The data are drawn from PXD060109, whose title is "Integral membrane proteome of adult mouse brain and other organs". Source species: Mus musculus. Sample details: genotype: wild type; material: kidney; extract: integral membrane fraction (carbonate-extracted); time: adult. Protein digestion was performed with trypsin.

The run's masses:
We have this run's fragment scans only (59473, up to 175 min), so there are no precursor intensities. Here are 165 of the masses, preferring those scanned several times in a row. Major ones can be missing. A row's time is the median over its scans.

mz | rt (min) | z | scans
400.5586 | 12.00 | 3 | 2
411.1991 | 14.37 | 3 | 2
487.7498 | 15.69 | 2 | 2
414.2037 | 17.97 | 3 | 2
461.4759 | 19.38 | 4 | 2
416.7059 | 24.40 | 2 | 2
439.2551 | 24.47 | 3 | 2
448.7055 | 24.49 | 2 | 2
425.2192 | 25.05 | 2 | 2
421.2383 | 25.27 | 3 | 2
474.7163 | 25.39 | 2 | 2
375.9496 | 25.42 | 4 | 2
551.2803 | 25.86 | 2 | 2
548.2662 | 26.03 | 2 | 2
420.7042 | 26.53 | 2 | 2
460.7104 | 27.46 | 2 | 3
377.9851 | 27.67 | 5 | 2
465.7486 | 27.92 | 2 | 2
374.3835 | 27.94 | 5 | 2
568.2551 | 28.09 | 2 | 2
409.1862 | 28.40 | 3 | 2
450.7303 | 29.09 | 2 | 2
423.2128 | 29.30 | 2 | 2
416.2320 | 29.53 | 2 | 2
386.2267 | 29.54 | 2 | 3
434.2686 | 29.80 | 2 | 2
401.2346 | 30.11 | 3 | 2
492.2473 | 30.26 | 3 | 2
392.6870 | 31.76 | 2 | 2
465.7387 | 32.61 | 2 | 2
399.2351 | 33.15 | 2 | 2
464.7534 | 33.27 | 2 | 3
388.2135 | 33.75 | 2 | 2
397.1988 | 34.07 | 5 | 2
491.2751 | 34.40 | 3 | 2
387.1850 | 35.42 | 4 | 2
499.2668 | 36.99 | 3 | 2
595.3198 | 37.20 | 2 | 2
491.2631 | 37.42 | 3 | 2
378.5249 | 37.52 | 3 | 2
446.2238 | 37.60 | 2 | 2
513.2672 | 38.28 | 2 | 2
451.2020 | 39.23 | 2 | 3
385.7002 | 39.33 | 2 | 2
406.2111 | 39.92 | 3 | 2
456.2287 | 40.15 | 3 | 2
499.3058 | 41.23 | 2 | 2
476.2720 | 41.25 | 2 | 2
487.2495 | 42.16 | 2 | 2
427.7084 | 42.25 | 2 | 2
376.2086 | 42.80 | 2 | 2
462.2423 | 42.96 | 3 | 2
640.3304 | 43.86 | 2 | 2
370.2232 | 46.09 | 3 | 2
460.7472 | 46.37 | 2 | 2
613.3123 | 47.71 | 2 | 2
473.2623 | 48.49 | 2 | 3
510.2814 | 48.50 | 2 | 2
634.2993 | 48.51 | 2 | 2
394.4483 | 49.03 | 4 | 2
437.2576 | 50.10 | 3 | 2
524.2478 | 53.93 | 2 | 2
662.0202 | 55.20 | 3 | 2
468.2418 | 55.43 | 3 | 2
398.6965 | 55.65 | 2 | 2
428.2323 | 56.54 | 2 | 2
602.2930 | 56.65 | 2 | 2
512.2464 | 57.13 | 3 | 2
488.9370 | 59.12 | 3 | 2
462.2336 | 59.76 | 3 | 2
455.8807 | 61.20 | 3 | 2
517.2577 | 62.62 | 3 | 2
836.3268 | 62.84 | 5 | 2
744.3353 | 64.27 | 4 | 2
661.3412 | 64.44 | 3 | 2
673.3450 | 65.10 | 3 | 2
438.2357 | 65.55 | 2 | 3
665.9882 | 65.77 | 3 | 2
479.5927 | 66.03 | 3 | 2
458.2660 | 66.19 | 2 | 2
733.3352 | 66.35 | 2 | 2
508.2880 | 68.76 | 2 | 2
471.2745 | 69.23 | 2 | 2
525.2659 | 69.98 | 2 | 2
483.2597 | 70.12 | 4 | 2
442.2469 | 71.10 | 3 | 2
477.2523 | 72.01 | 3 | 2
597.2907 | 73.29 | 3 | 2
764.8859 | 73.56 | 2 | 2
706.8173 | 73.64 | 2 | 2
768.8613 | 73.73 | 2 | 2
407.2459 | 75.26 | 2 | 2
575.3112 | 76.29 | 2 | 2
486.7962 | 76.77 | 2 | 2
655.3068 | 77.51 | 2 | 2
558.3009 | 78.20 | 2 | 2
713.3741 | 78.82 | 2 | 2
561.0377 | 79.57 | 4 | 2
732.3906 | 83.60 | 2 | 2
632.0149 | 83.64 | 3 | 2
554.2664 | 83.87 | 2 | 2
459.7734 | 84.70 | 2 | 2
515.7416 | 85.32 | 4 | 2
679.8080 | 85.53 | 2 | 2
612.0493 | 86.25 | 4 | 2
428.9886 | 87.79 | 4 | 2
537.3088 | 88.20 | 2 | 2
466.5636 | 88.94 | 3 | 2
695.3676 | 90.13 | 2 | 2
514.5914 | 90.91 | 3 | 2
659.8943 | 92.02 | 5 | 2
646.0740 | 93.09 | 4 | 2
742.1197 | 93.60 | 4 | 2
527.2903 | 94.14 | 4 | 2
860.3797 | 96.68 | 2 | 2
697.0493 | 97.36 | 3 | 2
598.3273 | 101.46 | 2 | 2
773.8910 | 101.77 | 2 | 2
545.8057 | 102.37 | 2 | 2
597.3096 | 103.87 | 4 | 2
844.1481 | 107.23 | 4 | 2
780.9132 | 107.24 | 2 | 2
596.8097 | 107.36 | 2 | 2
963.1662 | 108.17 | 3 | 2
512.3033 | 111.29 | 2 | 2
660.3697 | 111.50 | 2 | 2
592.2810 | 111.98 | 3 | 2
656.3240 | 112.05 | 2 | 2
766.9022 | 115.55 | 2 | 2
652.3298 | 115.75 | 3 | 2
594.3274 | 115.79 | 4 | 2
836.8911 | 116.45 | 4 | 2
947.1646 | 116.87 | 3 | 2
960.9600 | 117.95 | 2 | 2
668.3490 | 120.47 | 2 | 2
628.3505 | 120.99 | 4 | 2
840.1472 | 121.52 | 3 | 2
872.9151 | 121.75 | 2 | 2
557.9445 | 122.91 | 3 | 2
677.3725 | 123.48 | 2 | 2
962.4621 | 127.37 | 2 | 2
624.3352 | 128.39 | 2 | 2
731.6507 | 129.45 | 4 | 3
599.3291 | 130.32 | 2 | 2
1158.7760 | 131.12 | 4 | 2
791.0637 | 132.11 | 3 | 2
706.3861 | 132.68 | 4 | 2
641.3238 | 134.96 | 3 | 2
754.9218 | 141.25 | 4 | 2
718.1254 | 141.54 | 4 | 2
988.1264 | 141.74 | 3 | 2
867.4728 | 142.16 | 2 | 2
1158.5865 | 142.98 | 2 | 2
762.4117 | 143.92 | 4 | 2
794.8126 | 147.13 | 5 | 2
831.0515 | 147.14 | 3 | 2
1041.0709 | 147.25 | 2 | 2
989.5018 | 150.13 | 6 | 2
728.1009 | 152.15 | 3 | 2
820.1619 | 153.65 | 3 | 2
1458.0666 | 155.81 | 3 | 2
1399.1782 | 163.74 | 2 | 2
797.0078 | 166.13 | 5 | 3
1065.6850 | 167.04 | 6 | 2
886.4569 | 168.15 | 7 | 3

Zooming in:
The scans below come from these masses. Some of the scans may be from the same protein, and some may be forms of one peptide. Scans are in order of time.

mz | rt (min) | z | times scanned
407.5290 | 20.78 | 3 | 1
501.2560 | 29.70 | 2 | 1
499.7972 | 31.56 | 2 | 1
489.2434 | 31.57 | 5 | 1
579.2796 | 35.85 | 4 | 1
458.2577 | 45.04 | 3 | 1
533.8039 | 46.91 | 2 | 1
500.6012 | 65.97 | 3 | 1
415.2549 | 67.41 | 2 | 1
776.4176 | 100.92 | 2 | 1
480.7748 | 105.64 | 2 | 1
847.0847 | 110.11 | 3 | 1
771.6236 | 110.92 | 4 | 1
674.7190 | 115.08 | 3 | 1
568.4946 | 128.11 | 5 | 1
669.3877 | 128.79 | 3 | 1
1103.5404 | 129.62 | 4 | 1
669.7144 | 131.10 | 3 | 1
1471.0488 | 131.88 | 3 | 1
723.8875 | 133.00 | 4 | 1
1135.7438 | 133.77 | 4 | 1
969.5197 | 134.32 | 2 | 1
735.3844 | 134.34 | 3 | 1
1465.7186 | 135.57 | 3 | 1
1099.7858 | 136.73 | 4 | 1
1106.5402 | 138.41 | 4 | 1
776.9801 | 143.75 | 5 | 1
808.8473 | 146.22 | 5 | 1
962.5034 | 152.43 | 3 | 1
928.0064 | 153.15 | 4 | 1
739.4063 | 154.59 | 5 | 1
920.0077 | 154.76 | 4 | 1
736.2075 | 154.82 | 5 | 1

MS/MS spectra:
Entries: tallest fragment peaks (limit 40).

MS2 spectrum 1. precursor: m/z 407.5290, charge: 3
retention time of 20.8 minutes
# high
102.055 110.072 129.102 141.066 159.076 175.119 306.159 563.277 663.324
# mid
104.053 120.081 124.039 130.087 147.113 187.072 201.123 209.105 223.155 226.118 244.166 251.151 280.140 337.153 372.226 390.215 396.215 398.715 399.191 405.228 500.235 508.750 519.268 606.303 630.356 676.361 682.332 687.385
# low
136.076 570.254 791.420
Top hit: GEENKGSNVMR, probability 0.99
From: Inositol 1,4,5-trisphosphate-gated calcium channel ITPR1 (Itpr1, P11881)
Interpreted peaks:
m/z 175.119: y1
m/z 306.159: y2
m/z 405.228: y3
m/z 519.268: y4
m/z 606.303: y5
m/z 663.324: y6
m/z 791.420: y7
m/z 396.215: y7²⁺
m/z 187.072: b2
m/z 508.750: y9-H2O²⁺
m/z 159.076: a2
m/z 102.055: immonium E
m/z 104.053: immonium M

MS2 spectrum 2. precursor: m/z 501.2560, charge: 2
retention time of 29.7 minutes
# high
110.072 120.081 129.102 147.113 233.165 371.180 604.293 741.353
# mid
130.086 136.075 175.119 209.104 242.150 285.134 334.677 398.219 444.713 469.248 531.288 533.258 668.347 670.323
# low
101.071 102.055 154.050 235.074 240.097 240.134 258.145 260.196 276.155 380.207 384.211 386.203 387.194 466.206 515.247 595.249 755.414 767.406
Top hit: LFHAEQEK, probability 0.99
From: Inositol 1,4,5-trisphosphate-gated calcium channel ITPR1 (Itpr1, P11881) (or a close relative)
Interpreted peaks:
m/z 147.113: y1
m/z 276.155: y2
m/z 533.258: y4
m/z 604.293: y5
m/z 741.353: y6
m/z 371.180: y6²⁺
m/z 444.713: y7²⁺
m/z 398.219: b3
m/z 129.102: y1-H2O
m/z 130.086: y1-NH3
m/z 258.145: y2-H2O
m/z 386.203: y3-H2O
m/z 515.247: y4-H2O
m/z 380.207: b3-H2O
m/z 233.165: a2
m/z 209.104: internal-HA
m/z 285.134: internal-FH
m/z 466.206: internal-HAEQ
m/z 101.071: immonium Q
m/z 102.055: immonium E
m/z 110.072: immonium H
m/z 120.081: immonium F

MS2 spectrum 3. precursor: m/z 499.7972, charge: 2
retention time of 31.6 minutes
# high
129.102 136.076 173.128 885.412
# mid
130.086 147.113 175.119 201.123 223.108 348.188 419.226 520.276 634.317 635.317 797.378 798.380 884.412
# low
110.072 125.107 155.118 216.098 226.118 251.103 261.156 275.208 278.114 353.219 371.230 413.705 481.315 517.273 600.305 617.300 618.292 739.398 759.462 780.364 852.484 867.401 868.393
Top hit: (pyro)-QKKEEILK, probability 0.90
From: Inositol 1,4,5-trisphosphate-gated calcium channel ITPR1 (Itpr1, P11881) (or a close relative)
Interpreted peaks:
m/z 147.113: y1
m/z 759.462: y6
m/z 739.398: b6
m/z 852.484: b7
m/z 129.102: y1-H2O
m/z 130.086: y1-NH3
m/z 371.230: y6-H2O²⁺
m/z 223.108: b2-NH3
Another precursor seems to contribute: LSYNTASNK (2+), giving b2 201.123, y2 261.156, y3 348.188, y4 419.226, y5 520.276, y6 634.317, y7 797.378, y8 884.412

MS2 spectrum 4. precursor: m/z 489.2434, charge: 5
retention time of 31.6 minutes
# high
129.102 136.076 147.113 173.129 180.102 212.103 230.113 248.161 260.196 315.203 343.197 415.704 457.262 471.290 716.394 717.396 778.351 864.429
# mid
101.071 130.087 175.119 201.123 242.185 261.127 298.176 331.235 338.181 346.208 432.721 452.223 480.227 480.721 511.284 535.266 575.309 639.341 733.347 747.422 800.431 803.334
Top hit: KTEEGTSKPLKHESTSSYNYR, probability 0.90
From: Inositol 1,4,5-trisphosphate-gated calcium channel ITPR1 (Itpr1, P11881)
Interpreted peaks:
m/z 175.119: y1
m/z 338.181: y2
m/z 452.223: y3
m/z 180.102: b3²⁺
m/z 733.347: b7
m/z 136.076: immonium Y

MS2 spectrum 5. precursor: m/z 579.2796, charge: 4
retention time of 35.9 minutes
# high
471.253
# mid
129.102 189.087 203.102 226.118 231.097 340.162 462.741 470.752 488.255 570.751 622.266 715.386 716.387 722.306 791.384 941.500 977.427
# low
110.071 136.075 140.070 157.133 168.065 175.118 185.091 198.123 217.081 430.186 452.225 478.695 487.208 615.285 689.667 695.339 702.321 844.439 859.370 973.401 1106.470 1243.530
Top hit: TEEGTSKPLKHESTSSYNYR, probability 0.90
From: Inositol 1,4,5-trisphosphate-gated calcium channel ITPR1 (Itpr1, P11881)
Interpreted peaks:
m/z 175.118: y1
m/z 452.225: y3
m/z 615.285: y4
m/z 702.321: y5
m/z 977.427: y8
m/z 1106.470: y9
m/z 1243.530: y10
m/z 622.266: y10²⁺
m/z 791.384: y13²⁺
m/z 695.339: y18³⁺
m/z 231.097: b2
m/z 203.102: a2
m/z 110.071: immonium H
m/z 136.075: immonium Y

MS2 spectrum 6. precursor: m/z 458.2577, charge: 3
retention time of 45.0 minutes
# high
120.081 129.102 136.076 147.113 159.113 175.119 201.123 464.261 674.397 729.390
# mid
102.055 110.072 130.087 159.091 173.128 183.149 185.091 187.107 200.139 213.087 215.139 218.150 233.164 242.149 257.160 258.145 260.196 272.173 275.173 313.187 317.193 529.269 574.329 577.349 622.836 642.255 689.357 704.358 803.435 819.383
Top hit: KPSKEEPLFAAR, probability 0.99
From: Inositol 1,4,5-trisphosphate-gated calcium channel ITPR1 (Itpr1, P11881)
Interpreted peaks:
m/z 175.119: y1
m/z 317.193: y3
m/z 464.261: y4
m/z 577.349: y5
m/z 674.397: y6
m/z 803.435: y7
m/z 622.836: y11²⁺
m/z 313.187: b3
m/z 102.055: immonium E
m/z 120.081: immonium F

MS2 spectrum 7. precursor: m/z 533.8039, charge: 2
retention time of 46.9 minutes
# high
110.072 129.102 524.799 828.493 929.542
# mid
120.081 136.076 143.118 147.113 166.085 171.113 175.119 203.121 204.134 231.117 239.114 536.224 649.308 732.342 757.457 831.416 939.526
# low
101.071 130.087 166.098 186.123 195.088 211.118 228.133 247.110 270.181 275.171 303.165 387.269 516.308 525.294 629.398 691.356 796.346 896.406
Top hit: HTAQIEIVR, probability 0.99
From: Inositol 1,4,5-trisphosphate-gated calcium channel ITPR1 (Itpr1, P11881) (or a close relative)
Interpreted peaks:
m/z 175.119: y1
m/z 387.269: y3
m/z 629.398: y5
m/z 757.457: y6
m/z 828.493: y7
m/z 929.542: y8
m/z 239.114: b2
m/z 211.118: a2
m/z 524.799: precursor-H2O²⁺
m/z 525.294: precursor-NH3²⁺
m/z 101.071: immonium Q
m/z 110.072: immonium H
Another precursor seems to contribute: AVVM(ox)ISC(cam)NR (2+), giving b2 171.113, b3 270.181, y4 536.224, y5 649.308, y6 796.346

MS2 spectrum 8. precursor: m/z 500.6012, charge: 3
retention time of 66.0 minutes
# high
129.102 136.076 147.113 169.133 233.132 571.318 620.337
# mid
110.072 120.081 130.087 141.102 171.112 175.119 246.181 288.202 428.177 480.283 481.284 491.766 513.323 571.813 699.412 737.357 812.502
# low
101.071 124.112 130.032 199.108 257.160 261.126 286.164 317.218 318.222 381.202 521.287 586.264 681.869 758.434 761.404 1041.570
Top hit: M(ox)IPTNDLKPGELR, probability 0.99
From: Cytochrome c oxidase subunit 2 (Mtco2, P00405)
Interpreted peaks:
m/z 175.119: y1
m/z 288.202: y2
m/z 571.318: y5
m/z 286.164: y5²⁺
m/z 699.412: y6
m/z 812.502: y7
m/z 1041.570: y9
m/z 521.287: y9²⁺
m/z 571.813: y10²⁺
m/z 620.337: y11²⁺
m/z 261.126: b2
m/z 233.132: a2
m/z 171.112: internal-PT-CO
m/z 199.108: internal-PT
m/z 428.177: internal-PTND

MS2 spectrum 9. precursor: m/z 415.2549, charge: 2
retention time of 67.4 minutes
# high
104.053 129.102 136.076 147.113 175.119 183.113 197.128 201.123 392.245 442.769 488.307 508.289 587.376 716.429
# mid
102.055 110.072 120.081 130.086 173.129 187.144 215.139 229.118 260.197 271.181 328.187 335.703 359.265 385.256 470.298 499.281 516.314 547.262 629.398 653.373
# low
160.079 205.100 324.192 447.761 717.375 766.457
Top hit: ELVEVLK, probability 0.45 / ELVEVIK, probability 0.45
These differ only by I and L, which have the same mass.
From: Inositol 1,4,5-trisphosphate-gated calcium channel ITPR1 (Itpr1, P11881) (or a close relative)
Interpreted peaks (best match):
m/z 147.113: y1
m/z 260.197: y2
m/z 359.265: y3
m/z 488.307: y4
m/z 587.376: y5
m/z 129.102: y1-H2O
m/z 130.086: y1-NH3
m/z 470.298: y4-H2O
m/z 324.192: b3-H2O
m/z 102.055: a1
m/z 215.139: a2
m/z 328.187: internal-VEV

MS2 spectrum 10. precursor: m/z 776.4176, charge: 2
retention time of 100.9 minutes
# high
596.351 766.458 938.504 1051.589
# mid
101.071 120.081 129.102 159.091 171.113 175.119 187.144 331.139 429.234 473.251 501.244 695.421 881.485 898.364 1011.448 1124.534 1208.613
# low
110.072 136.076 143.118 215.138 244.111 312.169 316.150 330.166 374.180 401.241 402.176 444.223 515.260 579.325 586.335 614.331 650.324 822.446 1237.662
Top hit: VASGWLGDAVPGPVAR, probability 0.99
From: Monocarboxylate transporter 13 (Slc16a13, Q8CE94)
Interpreted peaks:
m/z 175.119: y1
m/z 596.351: y6
m/z 695.421: y7
m/z 766.458: y8
m/z 881.485: y9
m/z 938.504: y10
m/z 1051.589: y11
m/z 1237.662: y12
m/z 171.113: b2
m/z 501.244: b5
m/z 614.331: b6
m/z 579.325: y6-NH3
m/z 143.118: a2
m/z 473.251: a5
m/z 586.335: a6
m/z 331.139: internal-SGW
m/z 402.176: internal-ASGW
m/z 444.223: internal-SGWL
m/z 159.091: immonium W

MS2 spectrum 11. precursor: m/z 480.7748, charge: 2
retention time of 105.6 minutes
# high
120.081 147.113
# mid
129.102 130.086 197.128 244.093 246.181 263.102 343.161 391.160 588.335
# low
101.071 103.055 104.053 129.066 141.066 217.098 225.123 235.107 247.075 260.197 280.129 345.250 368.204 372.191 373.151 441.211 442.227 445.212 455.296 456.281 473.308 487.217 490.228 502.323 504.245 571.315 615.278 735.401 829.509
Top hit: MDLVLELK, probability 0.99
From: Inositol 1,4,5-trisphosphate-gated calcium channel ITPR1 (Itpr1, P11881)
Interpreted peaks:
m/z 147.113: y1
m/z 260.197: y2
m/z 502.323: y4
m/z 829.509: y7
m/z 247.075: b2
m/z 129.102: y1-H2O
m/z 130.086: y1-NH3
m/z 104.053: immonium M

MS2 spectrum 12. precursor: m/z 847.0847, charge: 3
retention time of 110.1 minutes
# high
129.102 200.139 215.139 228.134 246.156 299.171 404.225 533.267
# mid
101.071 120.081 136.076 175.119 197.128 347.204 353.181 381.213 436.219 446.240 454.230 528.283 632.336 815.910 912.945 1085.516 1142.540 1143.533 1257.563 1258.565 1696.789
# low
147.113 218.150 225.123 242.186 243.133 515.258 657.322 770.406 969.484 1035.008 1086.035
Top hit: ELQTMLKPGGQVDGDEALEFYAK, probability 0.90
From: Inositol 1,4,5-trisphosphate-gated calcium channel ITPR1 (Itpr1, P11881)
Interpreted peaks:
m/z 147.113: y1
m/z 218.150: y2
m/z 381.213: y3
m/z 528.283: y4
m/z 657.322: y5
m/z 770.406: y6
m/z 1085.516: y9
m/z 1142.540: y10
m/z 1257.563: y11
m/z 243.133: b2
m/z 129.102: y1-H2O
m/z 200.139: y2-H2O
m/z 225.123: b2-H2O
m/z 353.181: b3-H2O
m/z 454.230: b4-H2O
m/z 215.139: a2
m/z 101.071: immonium Q
m/z 120.081: immonium F
m/z 136.076: immonium Y
m/z 1258.565: y11 iso1

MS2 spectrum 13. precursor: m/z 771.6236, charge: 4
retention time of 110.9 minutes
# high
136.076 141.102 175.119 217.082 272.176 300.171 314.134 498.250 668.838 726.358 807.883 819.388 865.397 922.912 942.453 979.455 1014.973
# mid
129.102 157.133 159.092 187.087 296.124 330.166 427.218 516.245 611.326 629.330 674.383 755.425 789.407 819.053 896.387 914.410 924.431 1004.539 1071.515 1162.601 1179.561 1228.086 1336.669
Top hit: LWSEIPSEIAIDDYDSSGTSKDEIKER, probability 0.99
From: Inositol 1,4,5-trisphosphate-gated calcium channel ITPR1 (Itpr1, P11881)
Interpreted peaks:
m/z 175.119: y1
m/z 674.383: y5
m/z 789.407: y6
m/z 1004.539: y8
m/z 1162.601: y10
m/z 1336.669: y12
m/z 668.838: y12²⁺
m/z 726.358: y13²⁺
m/z 807.883: y14²⁺
m/z 865.397: y15²⁺
m/z 922.912: y16²⁺
m/z 979.455: y17²⁺
m/z 1014.973: y18²⁺
m/z 1071.515: y19²⁺
m/z 1179.561: y21²⁺
m/z 1228.086: y22²⁺
m/z 819.053: y22³⁺
m/z 300.171: b2
m/z 516.245: b4
m/z 629.330: b5
m/z 942.453: b8
m/z 272.176: a2
m/z 217.082: internal-SE
m/z 296.124: internal-PSE-H2O
m/z 314.134: internal-PSE
m/z 330.166: internal-SEI
m/z 427.218: internal-SEIP
m/z 136.076: immonium Y
m/z 159.092: immonium W
m/z 819.388: y22³⁺ iso1

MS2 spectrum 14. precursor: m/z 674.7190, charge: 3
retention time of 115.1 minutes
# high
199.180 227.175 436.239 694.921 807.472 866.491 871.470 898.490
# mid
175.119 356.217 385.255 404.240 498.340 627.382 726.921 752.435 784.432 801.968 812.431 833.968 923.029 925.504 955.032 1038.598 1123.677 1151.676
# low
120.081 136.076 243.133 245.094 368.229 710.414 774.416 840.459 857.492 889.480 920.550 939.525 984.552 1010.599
Top hit: LLEVDNRVVLPM(ox)ELPIR, probability 0.99
From: Cytochrome c oxidase subunit 2 (Mtco2, P00405)
Interpreted peaks:
m/z 175.119: y1
m/z 385.255: y3
m/z 498.340: y4
m/z 627.382: y5
m/z 774.416: y6
m/z 871.470: y7
m/z 436.239: y7²⁺
m/z 984.552: y8
m/z 726.921: y12²⁺
m/z 784.432: y13²⁺
m/z 833.968: y14²⁺
m/z 898.490: y15²⁺
m/z 955.032: y16²⁺
m/z 227.175: b2
m/z 356.217: b3
m/z 840.459: b7
m/z 939.525: b8
m/z 1038.598: b9
m/z 1151.676: b10
m/z 368.229: y3-NH3
m/z 710.414: y6-CH4SO
m/z 807.472: y7-CH4SO
m/z 404.240: y7-CH4SO²⁺
m/z 920.550: y8-CH4SO
m/z 694.921: y12-CH4SO²⁺
m/z 752.435: y13-CH4SO²⁺
m/z 801.968: y14-CH4SO²⁺
m/z 866.491: y15-CH4SO²⁺
m/z 889.480: y15-H2O²⁺
m/z 923.029: y16-CH4SO²⁺
m/z 199.180: a2
m/z 1010.599: a9
m/z 1123.677: a10
m/z 243.133: internal-LE
m/z 245.094: internal-PM(ox)

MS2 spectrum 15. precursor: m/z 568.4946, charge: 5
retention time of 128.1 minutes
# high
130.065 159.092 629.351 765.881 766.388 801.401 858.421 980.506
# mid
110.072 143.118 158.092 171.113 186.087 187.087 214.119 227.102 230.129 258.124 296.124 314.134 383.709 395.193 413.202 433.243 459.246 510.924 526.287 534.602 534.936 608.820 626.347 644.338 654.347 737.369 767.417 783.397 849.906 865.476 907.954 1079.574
Top hit: unassigned

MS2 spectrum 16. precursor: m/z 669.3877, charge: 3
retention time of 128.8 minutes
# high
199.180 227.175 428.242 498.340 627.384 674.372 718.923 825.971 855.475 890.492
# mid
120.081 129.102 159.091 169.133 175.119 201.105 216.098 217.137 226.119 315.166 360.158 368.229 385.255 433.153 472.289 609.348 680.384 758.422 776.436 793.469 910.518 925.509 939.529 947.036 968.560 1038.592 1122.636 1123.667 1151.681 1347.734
Against scan 14, this peptide measures about 15.99 Da lighter. Recurring here: that scan's b2, b8, b9, b10, y1, y3, y4 and y5. Moved by the same mass, divided by the ion's charge: that scan's y6 to 758.422, y7 to 855.475, y7²⁺ to 428.242, y8 to 968.560, y12²⁺ to 718.923.
Top hit: LLEVDNRVVLPMELPIR, probability 0.99
From: Cytochrome c oxidase subunit 2 (Mtco2, P00405)
Interpreted peaks:
m/z 175.119: y1
m/z 385.255: y3
m/z 498.340: y4
m/z 627.384: y5
m/z 758.422: y6
m/z 855.475: y7
m/z 428.242: y7²⁺
m/z 968.560: y8
m/z 718.923: y12²⁺
m/z 776.436: y13²⁺
m/z 825.971: y14²⁺
m/z 890.492: y15²⁺
m/z 947.036: y16²⁺
m/z 227.175: b2
m/z 939.529: b8
m/z 1038.592: b9
m/z 1151.681: b10
m/z 368.229: y3-NH3
m/z 199.180: a2
Another precursor seems to contribute: IMDWLPQTDLLAHPSIR (3+), giving b3 360.158, y4 472.289, y5 609.348, y6 680.384, y7 793.469, y12 1347.734

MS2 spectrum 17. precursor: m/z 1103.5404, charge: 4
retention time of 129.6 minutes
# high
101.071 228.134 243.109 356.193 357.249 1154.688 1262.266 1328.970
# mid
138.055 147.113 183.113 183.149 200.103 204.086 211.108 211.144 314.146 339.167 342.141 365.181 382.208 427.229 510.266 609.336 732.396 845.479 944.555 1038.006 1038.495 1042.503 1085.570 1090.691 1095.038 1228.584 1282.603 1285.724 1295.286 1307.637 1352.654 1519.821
Top hit: LNQATVTSNRPGLFYGQC(cam)SEIC(cam)GSNHSFMPIVLEM(ox)VPLK, probability 0.90
From: Cytochrome c oxidase subunit 2 (Mtco2, P00405)
Interpreted peaks:
m/z 147.113: y1
m/z 357.249: y3
m/z 732.396: y6
m/z 845.479: y7
m/z 944.555: y8
m/z 1154.688: y10
m/z 1285.724: y11
m/z 1519.821: y13
m/z 1038.006: y18²⁺
m/z 1282.603: y22²⁺
m/z 1228.584: y32³⁺
m/z 1262.266: y33³⁺
m/z 1295.286: y34³⁺
m/z 1328.970: y35³⁺
m/z 1352.654: y36³⁺
m/z 228.134: b2
m/z 356.193: b3
m/z 427.229: b4
m/z 1085.570: b10
m/z 1090.691: y10-CH4SO
m/z 211.108: b2-NH3
m/z 339.167: b3-NH3
m/z 510.266: b5-H2O
m/z 609.336: b6-H2O
m/z 183.149: internal-PI-CO
m/z 200.103: internal-QA
m/z 211.144: internal-PI
m/z 243.109: internal-NQ
m/z 314.146: internal-NQA
m/z 101.071: immonium Q

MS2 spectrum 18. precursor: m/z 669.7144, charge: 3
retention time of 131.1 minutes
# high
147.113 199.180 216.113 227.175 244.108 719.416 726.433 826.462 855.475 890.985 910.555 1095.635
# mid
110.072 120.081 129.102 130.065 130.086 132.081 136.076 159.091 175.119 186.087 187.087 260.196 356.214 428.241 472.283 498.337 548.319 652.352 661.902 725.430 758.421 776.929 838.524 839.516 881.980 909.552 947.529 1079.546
Relative to scan 16, the neutral mass is about 0.98 Da heavier. Recurring here: that scan's b2, y1, y4, y6, y7 and y7²⁺. Shifted by that mass, divided by the ion's charge: scan 16's y12²⁺ to 719.416, y13²⁺ to 776.929, y14²⁺ to 826.462, y15²⁺ to 890.985, y16²⁺ to 947.529.
Top hit: LLEVDN(deam)RVVLPMELPIR, probability 0.98
From: Cytochrome c oxidase subunit 2 (Mtco2, P00405)
Interpreted peaks:
m/z 175.119: y1
m/z 498.337: y4
m/z 758.421: y6
m/z 855.475: y7
m/z 428.241: y7²⁺
m/z 661.902: y11²⁺
m/z 719.416: y12²⁺
m/z 776.929: y13²⁺
m/z 826.462: y14²⁺
m/z 890.985: y15²⁺
m/z 947.529: y16²⁺
m/z 227.175: b2
m/z 356.214: b3
m/z 881.980: y15-H2O²⁺
m/z 199.180: a2

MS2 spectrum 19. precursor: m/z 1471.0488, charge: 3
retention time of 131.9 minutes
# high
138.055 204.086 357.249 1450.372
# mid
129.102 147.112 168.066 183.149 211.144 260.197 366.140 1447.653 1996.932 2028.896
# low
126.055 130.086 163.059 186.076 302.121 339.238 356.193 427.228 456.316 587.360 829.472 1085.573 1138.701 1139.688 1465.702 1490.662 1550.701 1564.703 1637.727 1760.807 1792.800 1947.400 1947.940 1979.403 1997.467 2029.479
The same neutral mass as scan 17, in a different charge state, but 2 min later. A modification may sit on another residue here, which would move the fragments between the two sites. Recurring here: scan 17's b3, b4, b10, y1 and y3.
Top hit: LNQATVTSNRPGLFYGQC(cam)SEIC(cam)GSNHSFM(ox)PIVLEMVPLK, probability 0.90
From: Cytochrome c oxidase subunit 2 (Mtco2, P00405)
Interpreted peaks:
m/z 147.112: y1
m/z 260.197: y2
m/z 357.249: y3
m/z 456.316: y4
m/z 587.360: y5
m/z 1138.701: y10
m/z 356.193: b3
m/z 427.228: b4
m/z 1085.573: b10
m/z 129.102: y1-H2O
m/z 130.086: y1-NH3
m/z 339.238: y3-H2O
m/z 1447.653: y25-H2O²⁺

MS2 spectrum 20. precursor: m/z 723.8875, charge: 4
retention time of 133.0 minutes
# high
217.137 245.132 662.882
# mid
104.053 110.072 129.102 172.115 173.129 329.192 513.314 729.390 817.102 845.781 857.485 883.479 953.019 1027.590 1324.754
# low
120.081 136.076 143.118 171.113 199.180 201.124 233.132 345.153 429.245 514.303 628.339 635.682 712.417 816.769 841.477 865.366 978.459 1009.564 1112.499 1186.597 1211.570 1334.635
Top hit: MLISSEDVLHSWAVPSLGLKTDAIPGR, probability 0.99
From: Cytochrome c oxidase subunit 2 (Mtco2, P00405)
Interpreted peaks:
m/z 329.192: y3
m/z 513.314: y5
m/z 628.339: y6
m/z 729.390: y7
m/z 857.485: y8
m/z 429.245: y8²⁺
m/z 1027.590: y10
m/z 514.303: y10²⁺
m/z 1324.754: y13
m/z 662.882: y13²⁺
m/z 712.417: y14²⁺
m/z 953.019: y18²⁺
m/z 635.682: y18³⁺
m/z 1009.564: y19²⁺
m/z 816.769: y23³⁺
m/z 845.781: y24³⁺
m/z 883.479: y25³⁺
m/z 245.132: b2
m/z 217.137: a2
m/z 143.118: internal-AV-CO
m/z 171.113: internal-AV
m/z 173.129: internal-IS-CO
m/z 201.124: internal-IS
m/z 345.153: internal-SWA
m/z 104.053: immonium M
m/z 110.072: immonium H
m/z 817.102: y23³⁺ iso1

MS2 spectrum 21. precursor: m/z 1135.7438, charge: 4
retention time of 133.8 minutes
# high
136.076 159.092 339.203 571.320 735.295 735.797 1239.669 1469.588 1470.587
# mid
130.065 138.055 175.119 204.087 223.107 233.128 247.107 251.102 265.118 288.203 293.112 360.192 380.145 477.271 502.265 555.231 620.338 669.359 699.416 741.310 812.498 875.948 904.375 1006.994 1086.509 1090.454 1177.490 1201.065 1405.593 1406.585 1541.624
Compared with scan 8, the neutral mass is about 3040.16 Da heavier. Shared peaks include that scan's y1, y2, y5, y6, y7 and y11²⁺.
Top hit: TMGHQWYWSYEYTDYEDLC(cam)FDSYM(ox)IPTNDLKPGELR, probability 0.90
From: Cytochrome c oxidase subunit 2 (Mtco2, P00405)
Interpreted peaks:
m/z 175.119: y1
m/z 288.203: y2
m/z 571.320: y5
m/z 699.416: y6
m/z 812.498: y7
m/z 1239.669: y11
m/z 620.338: y11²⁺
m/z 1086.509: y18²⁺
m/z 555.231: b5
m/z 741.310: b6
m/z 904.375: b7
m/z 1090.454: b8
m/z 1177.490: b9
m/z 1469.588: b11
m/z 735.295: b11²⁺
m/z 223.107: internal-SY-CO
m/z 247.107: internal-YT-H2O
m/z 251.102: internal-SY
m/z 265.118: internal-YT
m/z 293.112: internal-YE
m/z 380.145: internal-SYE
m/z 669.359: internal-PTNDLK
m/z 136.076: immonium Y
m/z 159.092: immonium W
m/z 735.797: b11²⁺ iso1
m/z 1470.587: b11 iso1

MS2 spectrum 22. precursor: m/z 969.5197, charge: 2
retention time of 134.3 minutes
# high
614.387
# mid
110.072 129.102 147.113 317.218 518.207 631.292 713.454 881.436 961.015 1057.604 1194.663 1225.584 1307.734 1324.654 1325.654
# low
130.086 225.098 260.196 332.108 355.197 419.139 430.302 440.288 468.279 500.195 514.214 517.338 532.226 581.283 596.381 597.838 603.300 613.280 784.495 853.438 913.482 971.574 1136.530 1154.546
Top hit: ISSEDVLHSWAVPSLGLK, probability 0.99
From: Cytochrome c oxidase subunit 2 (Mtco2, P00405)
Interpreted peaks:
m/z 147.113: y1
m/z 260.196: y2
m/z 317.218: y3
m/z 430.302: y4
m/z 517.338: y5
m/z 614.387: y6
m/z 713.454: y7
m/z 784.495: y8
m/z 1057.604: y10
m/z 1194.663: y11
m/z 597.838: y11²⁺
m/z 532.226: b5
m/z 631.292: b6
m/z 881.436: b8
m/z 1154.546: b10
m/z 1225.584: b11
m/z 1324.654: b12
m/z 129.102: y1-H2O
m/z 130.086: y1-NH3
m/z 596.381: y6-H2O
m/z 514.214: b5-H2O
m/z 613.280: b6-H2O
m/z 1136.530: b10-H2O
m/z 603.300: a6
m/z 853.438: a8
m/z 961.015: precursor-NH3²⁺
m/z 225.098: internal-HS
m/z 332.108: internal-SED
m/z 355.197: internal-AVPS
m/z 419.139: internal-SSED
m/z 468.279: internal-PSLGL
m/z 110.072: immonium H
m/z 1325.654: b12 iso1

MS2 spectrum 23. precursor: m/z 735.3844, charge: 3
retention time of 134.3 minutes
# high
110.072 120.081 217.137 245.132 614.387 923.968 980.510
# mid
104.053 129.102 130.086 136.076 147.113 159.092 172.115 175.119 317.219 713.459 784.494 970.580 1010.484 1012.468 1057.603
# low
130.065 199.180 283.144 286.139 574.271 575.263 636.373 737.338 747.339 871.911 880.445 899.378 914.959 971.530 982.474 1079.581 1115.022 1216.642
Relative to scan 22, the neutral mass is about 266.11 Da heavier. Shared peaks include that scan's y1, y3, y6, y7, y8 and y10.
Top hit: MLISSEDVLHSWAVPSLGLK with a sodium ion in place of a proton (+21.982 Da); the site is not settled, probability 0.90
From: Cytochrome c oxidase subunit 2 (Mtco2, P00405)
Interpreted peaks:
m/z 147.113: y1
m/z 317.219: y3
m/z 614.387: y6
m/z 713.459: y7
m/z 784.494: y8
m/z 970.580: y9
m/z 1057.603: y10
m/z 880.445: y16²⁺
m/z 923.968: y17²⁺
m/z 980.510: y18²⁺
m/z 245.132: b2
m/z 1010.484: b9
m/z 574.271: b10²⁺
m/z 129.102: y1-H2O
m/z 130.086: y1-NH3
m/z 914.959: y17-H2O²⁺
m/z 737.338: b13-H2O²⁺
m/z 217.137: a2
m/z 104.053: immonium M
m/z 110.072: immonium H
m/z 159.092: immonium W

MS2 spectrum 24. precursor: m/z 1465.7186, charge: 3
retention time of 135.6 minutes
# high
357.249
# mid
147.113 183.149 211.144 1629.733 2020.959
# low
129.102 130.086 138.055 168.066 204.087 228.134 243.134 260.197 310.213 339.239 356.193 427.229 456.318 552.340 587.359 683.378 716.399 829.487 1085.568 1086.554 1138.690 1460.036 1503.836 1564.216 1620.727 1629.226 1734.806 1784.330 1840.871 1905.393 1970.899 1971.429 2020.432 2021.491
Compared with scan 19, the neutral mass is about 15.99 Da lighter. The peaks in common include scan 19's b4, b10, y1, y2, y3, y4, y5 and y10.
Top hit: LNQATVTSNRPGLFYGQC(cam)SEIC(cam)GSNHSFMPIVLEMVPLK, probability 0.90
From: Cytochrome c oxidase subunit 2 (Mtco2, P00405)
Interpreted peaks:
m/z 147.113: y1
m/z 260.197: y2
m/z 357.249: y3
m/z 456.318: y4
m/z 587.359: y5
m/z 716.399: y6
m/z 829.487: y7
m/z 1138.690: y10
m/z 1503.836: y13
m/z 1086.554: y19²⁺
m/z 228.134: b2
m/z 356.193: b3
m/z 427.229: b4
m/z 1085.568: b10
m/z 1629.226: b29²⁺
m/z 129.102: y1-H2O
m/z 130.086: y1-NH3
m/z 339.239: y3-H2O
m/z 1620.727: b29-NH3²⁺
m/z 1460.036: precursor-NH3³⁺
m/z 183.149: internal-PI-CO
m/z 211.144: internal-PI
m/z 243.134: internal-EI
m/z 310.213: internal-PIV
m/z 552.340: internal-PIVLE
m/z 683.378: internal-PIVLEM
m/z 1629.733: b29²⁺ iso1

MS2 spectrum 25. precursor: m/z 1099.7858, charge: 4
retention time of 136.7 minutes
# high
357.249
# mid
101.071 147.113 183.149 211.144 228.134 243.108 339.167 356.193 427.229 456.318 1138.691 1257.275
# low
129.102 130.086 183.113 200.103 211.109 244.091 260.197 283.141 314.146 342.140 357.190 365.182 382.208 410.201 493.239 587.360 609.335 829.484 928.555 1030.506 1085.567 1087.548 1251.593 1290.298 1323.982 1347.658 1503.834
Compared with scan 24, this peptide measures about 0.98 Da heavier. Shared peaks include that scan's y1, y2, y3, y4, y5, y7, y10 and y13.
Top hit: LNQATVTSNRPGLFYGQC(cam)SEIC(cam)GSN(deam)HSFMPIVLEMVPLK, probability 0.75
From: Cytochrome c oxidase subunit 2 (Mtco2, P00405), if the peptide is right
Interpreted peaks:
m/z 147.113: y1
m/z 260.197: y2
m/z 357.249: y3
m/z 456.318: y4
m/z 587.360: y5
m/z 829.484: y7
m/z 928.555: y8
m/z 1138.691: y10
m/z 1503.834: y13
m/z 1030.506: y18²⁺
m/z 1257.275: y33³⁺
m/z 1290.298: y34³⁺
m/z 1323.982: y35³⁺
m/z 1347.658: y36³⁺
m/z 228.134: b2
m/z 356.193: b3
m/z 427.229: b4
m/z 1085.567: b10
m/z 129.102: y1-H2O
m/z 130.086: y1-NH3
m/z 211.109: b2-NH3
m/z 339.167: b3-NH3
m/z 410.201: b4-NH3
m/z 609.335: b6-H2O
m/z 183.149: internal-PI-CO
m/z 200.103: internal-QA
m/z 211.144: internal-PI
m/z 243.108: internal-NQ
m/z 314.146: internal-NQA
m/z 101.071: immonium Q

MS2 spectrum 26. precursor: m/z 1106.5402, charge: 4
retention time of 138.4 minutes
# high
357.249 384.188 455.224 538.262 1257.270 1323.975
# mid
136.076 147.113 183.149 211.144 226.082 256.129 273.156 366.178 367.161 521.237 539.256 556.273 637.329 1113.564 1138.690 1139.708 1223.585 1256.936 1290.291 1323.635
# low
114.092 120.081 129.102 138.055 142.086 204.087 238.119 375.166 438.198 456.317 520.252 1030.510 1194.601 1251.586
Top hit: (fo)-LNQATVTSNRPGLFYGQC(cam)SEIC(cam)GSNHSFMPIVLEMVPLK, probability 0.40
From: Cytochrome c oxidase subunit 2 (Mtco2, P00405), if the peptide is right
Interpreted peaks:
m/z 147.113: y1
m/z 357.249: y3
m/z 456.317: y4
m/z 1138.690: y10
m/z 1194.601: y21²⁺
m/z 1256.936: y33³⁺
m/z 1323.635: y35³⁺
m/z 142.086: b1
m/z 256.129: b2
m/z 384.188: b3
m/z 455.224: b4
m/z 556.273: b5
m/z 1113.564: b10
m/z 129.102: y1-H2O
m/z 238.119: b2-H2O
m/z 366.178: b3-H2O
m/z 367.161: b3-NH3
m/z 438.198: b4-NH3
m/z 538.262: b5-H2O
m/z 637.329: b6-H2O
m/z 114.092: a1
m/z 183.149: internal-PI-CO
m/z 211.144: internal-PI
m/z 120.081: immonium F
m/z 136.076: immonium Y
m/z 1257.270: y33³⁺ iso1
m/z 1323.975: y35³⁺ iso1

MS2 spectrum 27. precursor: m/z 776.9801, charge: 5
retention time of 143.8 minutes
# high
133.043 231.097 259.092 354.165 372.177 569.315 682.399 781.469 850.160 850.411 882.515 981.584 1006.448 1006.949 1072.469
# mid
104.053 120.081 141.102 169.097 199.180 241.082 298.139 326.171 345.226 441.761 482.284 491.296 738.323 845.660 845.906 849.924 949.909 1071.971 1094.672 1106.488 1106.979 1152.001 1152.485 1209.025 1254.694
Top hit: EELLPAEETEQDKEHTC(cam)ETLLMC(cam)IVTVLSHGLR, probability 0.90
From: Inositol 1,4,5-trisphosphate-gated calcium channel ITPR1 (Itpr1, P11881)
Interpreted peaks:
m/z 345.226: y3
m/z 482.284: y4
m/z 569.315: y5
m/z 682.399: y6
m/z 781.469: y7
m/z 882.515: y8
m/z 441.761: y8²⁺
m/z 981.584: y9
m/z 491.296: y9²⁺
m/z 1094.672: y10
m/z 1254.694: y11
m/z 259.092: b2
m/z 372.177: b3
m/z 241.082: b2-H2O
m/z 354.165: b3-H2O
m/z 231.097: a2
m/z 141.102: internal-PA-CO
m/z 169.097: internal-PA
m/z 298.139: internal-PAE
m/z 104.053: immonium M
m/z 133.043: immonium C(cam)

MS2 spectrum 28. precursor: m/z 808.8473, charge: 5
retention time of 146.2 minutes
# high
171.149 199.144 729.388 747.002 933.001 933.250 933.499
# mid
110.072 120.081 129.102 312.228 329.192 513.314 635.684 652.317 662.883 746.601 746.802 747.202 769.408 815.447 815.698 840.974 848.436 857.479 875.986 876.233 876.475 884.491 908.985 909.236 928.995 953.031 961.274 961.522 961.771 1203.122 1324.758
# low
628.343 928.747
Against scan 20, this peptide measures about 1147.68 Da heavier. The peaks in common include that scan's y3, y5, y6, y7, y8, y13, y13²⁺ and y18³⁺.
Top hit: VVLPMELPIRMLISSEDVLHSWAVPSLGLKTDAIPGR, probability 0.90
From: Cytochrome c oxidase subunit 2 (Mtco2, P00405)
Interpreted peaks:
m/z 329.192: y3
m/z 513.314: y5
m/z 628.343: y6
m/z 729.388: y7
m/z 857.479: y8
m/z 1324.758: y13
m/z 662.883: y13²⁺
m/z 840.974: y16²⁺
m/z 884.491: y17²⁺
m/z 635.684: y18³⁺
m/z 746.601: y34⁵⁺
m/z 199.144: b2
m/z 312.228: b3
m/z 875.986: y17-NH3²⁺
m/z 171.149: a2
m/z 110.072: immonium H
m/z 746.802: y34⁵⁺ iso1
m/z 747.002: y34⁵⁺ iso2
m/z 747.202: y34⁵⁺ iso3

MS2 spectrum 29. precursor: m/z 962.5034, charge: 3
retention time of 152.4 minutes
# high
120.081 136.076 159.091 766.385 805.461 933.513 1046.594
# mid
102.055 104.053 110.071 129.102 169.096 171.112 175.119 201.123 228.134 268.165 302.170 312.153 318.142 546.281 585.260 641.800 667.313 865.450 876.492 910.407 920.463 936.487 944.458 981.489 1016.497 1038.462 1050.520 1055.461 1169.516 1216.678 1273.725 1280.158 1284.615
Top hit: IYC(cam)GM(ox)GLVQMIESIGGLLGAPLSGYLR picked at isotope +1, probability 0.85 / IYC(cam)GMGLVQM(ox)IESIGGLLGAPLSGYLR picked at isotope +1, probability 0.05
Positional isomers that this scan does not fully resolve.
From: Monocarboxylate transporter 13 (Slc16a13, Q8CE94)
Interpreted peaks (best match):
m/z 175.119: y1
m/z 805.461: y7
m/z 876.492: y8
m/z 933.513: y9
m/z 1046.594: y10
m/z 1273.725: y13
m/z 910.407: b8
m/z 1038.462: b9
m/z 1169.516: b10
m/z 228.134: internal-IGG
m/z 102.055: immonium E
m/z 104.053: immonium M
m/z 136.076: immonium Y

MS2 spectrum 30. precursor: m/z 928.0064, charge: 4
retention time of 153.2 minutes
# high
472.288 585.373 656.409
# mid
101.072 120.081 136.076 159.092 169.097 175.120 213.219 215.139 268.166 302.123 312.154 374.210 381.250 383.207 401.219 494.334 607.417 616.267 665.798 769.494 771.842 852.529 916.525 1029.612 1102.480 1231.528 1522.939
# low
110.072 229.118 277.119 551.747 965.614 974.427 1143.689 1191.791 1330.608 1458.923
Top hit: LTHTSTM(ox)DAQEVETIWTILPAVILIM(ox)IALPSLR, probability 0.90
From: Cytochrome c oxidase subunit 2 (Mtco2, P00405)
Interpreted peaks:
m/z 175.120: y1
m/z 472.288: y4
m/z 585.373: y5
m/z 656.409: y6
m/z 769.494: y7
m/z 916.525: y8
m/z 1029.612: y9
m/z 1522.939: y14
m/z 215.139: b2
m/z 974.427: b9
m/z 1102.480: b10
m/z 551.747: b10²⁺
m/z 1231.528: b11
m/z 616.267: b11²⁺
m/z 665.798: b12²⁺
m/z 852.529: y8-CH4SO
m/z 965.614: y9-CH4SO
m/z 1191.791: y11-CH4SO
m/z 771.842: b14-H2O²⁺
m/z 169.097: internal-PA
m/z 229.118: internal-EV
m/z 268.166: internal-PAV
m/z 374.210: internal-LIM(ox)
m/z 381.250: internal-LPAV
m/z 383.207: internal-TIW-H2O
m/z 401.219: internal-TIW
m/z 494.334: internal-PAVIL
m/z 607.417: internal-PAVILI
m/z 101.072: immonium Q
m/z 110.072: immonium H
m/z 159.092: immonium W

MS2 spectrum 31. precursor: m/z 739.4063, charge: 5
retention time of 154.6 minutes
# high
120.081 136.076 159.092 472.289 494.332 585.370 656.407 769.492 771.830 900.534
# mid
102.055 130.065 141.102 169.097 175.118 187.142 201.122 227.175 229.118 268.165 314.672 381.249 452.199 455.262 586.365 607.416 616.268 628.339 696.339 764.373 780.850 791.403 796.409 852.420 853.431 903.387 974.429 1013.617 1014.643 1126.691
Relative to scan 30, the neutral mass is about 16.00 Da lighter. Shared peaks include scan 30's b9, b11²⁺, y1, y4, y5, y6 and y7. Moved by the same mass: that scan's y8 to 900.534, y9 to 1013.617.
Top hit: LTHTSTM(ox)DAQEVETIWTILPAVILIMIALPSLR, probability 0.90
From: Cytochrome c oxidase subunit 2 (Mtco2, P00405)
Interpreted peaks:
m/z 175.118: y1
m/z 472.289: y4
m/z 585.370: y5
m/z 656.407: y6
m/z 769.492: y7
m/z 900.534: y8
m/z 1013.617: y9
m/z 1126.691: y10
m/z 903.387: b8
m/z 452.199: b8²⁺
m/z 974.429: b9
m/z 616.268: b11²⁺
m/z 780.850: b14²⁺
m/z 455.262: y4-NH3
m/z 771.830: b14-H2O²⁺
m/z 187.142: a2
m/z 141.102: internal-PA-CO
m/z 169.097: internal-PA
m/z 201.122: internal-SL
m/z 227.175: internal-IL
m/z 229.118: internal-EV
m/z 268.165: internal-PAV
m/z 381.249: internal-LPAV
m/z 494.332: internal-PAVIL
m/z 607.416: internal-PAVILI
m/z 102.055: immonium E
m/z 159.092: immonium W

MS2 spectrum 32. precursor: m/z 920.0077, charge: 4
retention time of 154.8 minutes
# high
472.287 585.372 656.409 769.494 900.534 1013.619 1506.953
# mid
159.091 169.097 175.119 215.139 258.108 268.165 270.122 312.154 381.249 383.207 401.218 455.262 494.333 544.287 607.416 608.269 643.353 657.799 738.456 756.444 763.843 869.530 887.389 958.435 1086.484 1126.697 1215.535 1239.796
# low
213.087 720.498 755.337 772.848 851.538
Relative to scan 31, this peptide measures about 15.99 Da lighter. Recurring here: that scan's y1, y4, y5, y6, y7, y8, y9 and y10. Shifted by that mass, divided by the ion's charge: scan 31's b8 to 887.389, b9 to 958.435, b11²⁺ to 608.269, b14²⁺ to 772.848.
Top hit: LTHTSTMDAQEVETIWTILPAVILIMIALPSLR, probability 0.99
From: Cytochrome c oxidase subunit 2 (Mtco2, P00405)
Interpreted peaks:
m/z 175.119: y1
m/z 472.287: y4
m/z 585.372: y5
m/z 656.409: y6
m/z 769.494: y7
m/z 900.534: y8
m/z 1013.619: y9
m/z 1126.697: y10
m/z 1239.796: y11
m/z 1506.953: y14
m/z 215.139: b2
m/z 887.389: b8
m/z 958.435: b9
m/z 1086.484: b10
m/z 1215.535: b11
m/z 608.269: b11²⁺
m/z 657.799: b12²⁺
m/z 772.848: b14²⁺
m/z 455.262: y4-NH3
m/z 763.843: b14-H2O²⁺
m/z 169.097: internal-PA
m/z 258.108: internal-QE
m/z 268.165: internal-PAV
m/z 381.249: internal-LPAV
m/z 383.207: internal-TIW-H2O
m/z 401.218: internal-TIW
m/z 494.333: internal-PAVIL
m/z 607.416: internal-PAVILI
m/z 159.091: immonium W

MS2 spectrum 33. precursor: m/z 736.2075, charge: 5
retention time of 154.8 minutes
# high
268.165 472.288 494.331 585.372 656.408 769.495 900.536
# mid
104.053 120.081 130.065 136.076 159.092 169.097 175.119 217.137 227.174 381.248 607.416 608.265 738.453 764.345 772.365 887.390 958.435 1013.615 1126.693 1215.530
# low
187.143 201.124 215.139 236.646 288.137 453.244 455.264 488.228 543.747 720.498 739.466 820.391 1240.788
Same neutral mass as scan 32, in a different charge state and at about the same time. The peaks in common include scan 32's y1, y4, y5, y6, y7, y8, y9 and y10.
Top hit: LTHTSTMDAQEVETIWTILPAVILIMIALPSLR, probability 0.90
From: Cytochrome c oxidase subunit 2 (Mtco2, P00405)
Interpreted peaks:
m/z 175.119: y1
m/z 472.288: y4
m/z 236.646: y4²⁺
m/z 585.372: y5
m/z 656.408: y6
m/z 769.495: y7
m/z 900.536: y8
m/z 1013.615: y9
m/z 1126.693: y10
m/z 215.139: b2
m/z 453.244: b4
m/z 772.365: b7
m/z 887.390: b8
m/z 958.435: b9
m/z 543.747: b10²⁺
m/z 1215.530: b11
m/z 608.265: b11²⁺
m/z 455.264: y4-NH3
m/z 764.345: b14-NH3²⁺
m/z 820.391: b15-H2O²⁺
m/z 187.143: a2
m/z 169.097: internal-PA
m/z 201.124: internal-SL
m/z 227.174: internal-IL
m/z 268.165: internal-PAV
m/z 381.248: internal-LPAV
m/z 494.331: internal-PAVIL
m/z 607.416: internal-PAVILI
m/z 104.053: immonium M
m/z 159.092: immonium W

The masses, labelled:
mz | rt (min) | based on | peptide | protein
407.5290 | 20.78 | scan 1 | GEENKGSNVMR | Itpr1
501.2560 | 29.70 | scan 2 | LFHAEQEK | Itpr1 (or a close relative)
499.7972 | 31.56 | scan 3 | (pyro)-QKKEEILK | Itpr1 (or a close relative)
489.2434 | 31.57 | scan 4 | KTEEGTSKPLKHESTSSYNYR | Itpr1
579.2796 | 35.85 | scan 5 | TEEGTSKPLKHESTSSYNYR | Itpr1
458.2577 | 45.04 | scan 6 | KPSKEEPLFAAR | Itpr1
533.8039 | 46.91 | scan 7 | HTAQIEIVR | Itpr1 (or a close relative)
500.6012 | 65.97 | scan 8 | M(ox)IPTNDLKPGELR | Mtco2
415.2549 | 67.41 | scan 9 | ELVEVLK (I or L uncertain) | Itpr1 (or a close relative)
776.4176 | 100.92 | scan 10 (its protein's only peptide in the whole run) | VASGWLGDAVPGPVAR | Slc16a13 (rests on one peptide)
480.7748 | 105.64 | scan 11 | MDLVLELK | Itpr1
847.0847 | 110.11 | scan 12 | ELQTMLKPGGQVDGDEALEFYAK | Itpr1
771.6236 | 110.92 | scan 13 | LWSEIPSEIAIDDYDSSGTSKDEIKER | Itpr1
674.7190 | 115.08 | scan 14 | LLEVDNRVVLPM(ox)ELPIR | Mtco2
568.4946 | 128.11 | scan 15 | no label | -
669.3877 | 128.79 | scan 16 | LLEVDNRVVLPMELPIR | Mtco2
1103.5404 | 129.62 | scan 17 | LNQATVTSNRPGLFYGQC(cam)SEIC(cam)GSNHSFMPIVLEM(ox)VPLK | Mtco2
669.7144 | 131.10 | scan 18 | LLEVDN(deam)RVVLPMELPIR | Mtco2
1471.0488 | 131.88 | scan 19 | LNQATVTSNRPGLFYGQC(cam)SEIC(cam)GSNHSFM(ox)PIVLEMVPLK | Mtco2
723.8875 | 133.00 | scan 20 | MLISSEDVLHSWAVPSLGLKTDAIPGR | Mtco2
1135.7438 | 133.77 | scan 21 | TMGHQWYWSYEYTDYEDLC(cam)FDSYM(ox)IPTNDLKPGELR | Mtco2
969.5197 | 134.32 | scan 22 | ISSEDVLHSWAVPSLGLK | Mtco2
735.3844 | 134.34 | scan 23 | MLISSEDVLHSWAVPSLGLK and a sodium ion in place of a proton (+21.982 Da), position not fixed by the fragments | Mtco2
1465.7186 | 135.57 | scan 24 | LNQATVTSNRPGLFYGQC(cam)SEIC(cam)GSNHSFMPIVLEMVPLK | Mtco2
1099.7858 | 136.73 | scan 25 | LNQATVTSNRPGLFYGQC(cam)SEIC(cam)GSN(deam)HSFMPIVLEMVPLK (uncertain) | Mtco2, if the peptide is right
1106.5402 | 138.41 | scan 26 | (fo)-LNQATVTSNRPGLFYGQC(cam)SEIC(cam)GSNHSFMPIVLEMVPLK (only a guess) | Mtco2, if the peptide is right
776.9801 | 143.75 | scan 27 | EELLPAEETEQDKEHTC(cam)ETLLMC(cam)IVTVLSHGLR | Itpr1
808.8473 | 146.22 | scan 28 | VVLPMELPIRMLISSEDVLHSWAVPSLGLKTDAIPGR | Mtco2
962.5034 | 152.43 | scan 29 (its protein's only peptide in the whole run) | IYC(cam)GM(ox)GLVQMIESIGGLLGAPLSGYLR picked at isotope +1 (site uncertain) | Slc16a13 (rests on one peptide)
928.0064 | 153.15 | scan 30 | LTHTSTM(ox)DAQEVETIWTILPAVILIM(ox)IALPSLR | Mtco2
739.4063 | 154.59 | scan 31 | LTHTSTM(ox)DAQEVETIWTILPAVILIMIALPSLR | Mtco2
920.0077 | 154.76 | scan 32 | LTHTSTMDAQEVETIWTILPAVILIMIALPSLR | Mtco2
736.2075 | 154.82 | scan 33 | LTHTSTMDAQEVETIWTILPAVILIMIALPSLR | Mtco2

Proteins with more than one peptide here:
- Scans 1, 2, 3, 4, 5, 6, 7, 9, 11, 12, 13 and 27: 12 peptides of Inositol 1,4,5-trisphosphate-gated calcium channel ITPR1 (Itpr1, P11881). These scans cover residues 242-249, 806-832, 912-922, 1154-1174, 2081-2088, 2119-2125, 2168-2199, 2511-2543, 2554-2565 and 2600-2607 of its 2749 residues. 4 of the peptides could also come from a close relative.
- Scans 8, 14, 16, 17, 18, 19, 20, 21, 22, 23, 24, 28, 30, 31, 32 and 33: 9 peptides of Cytochrome c oxidase subunit 2 (Mtco2, P00405). These scans cover residues 50-82 and 99-217 of its 227 residues. Scans 25 and 26 may belong here too.
- Scans 10 and 29: 2 peptides of Monocarboxylate transporter 13 (Slc16a13, Q8CE94). These scans cover residues 267-282 and 338-364 of its 428 residues.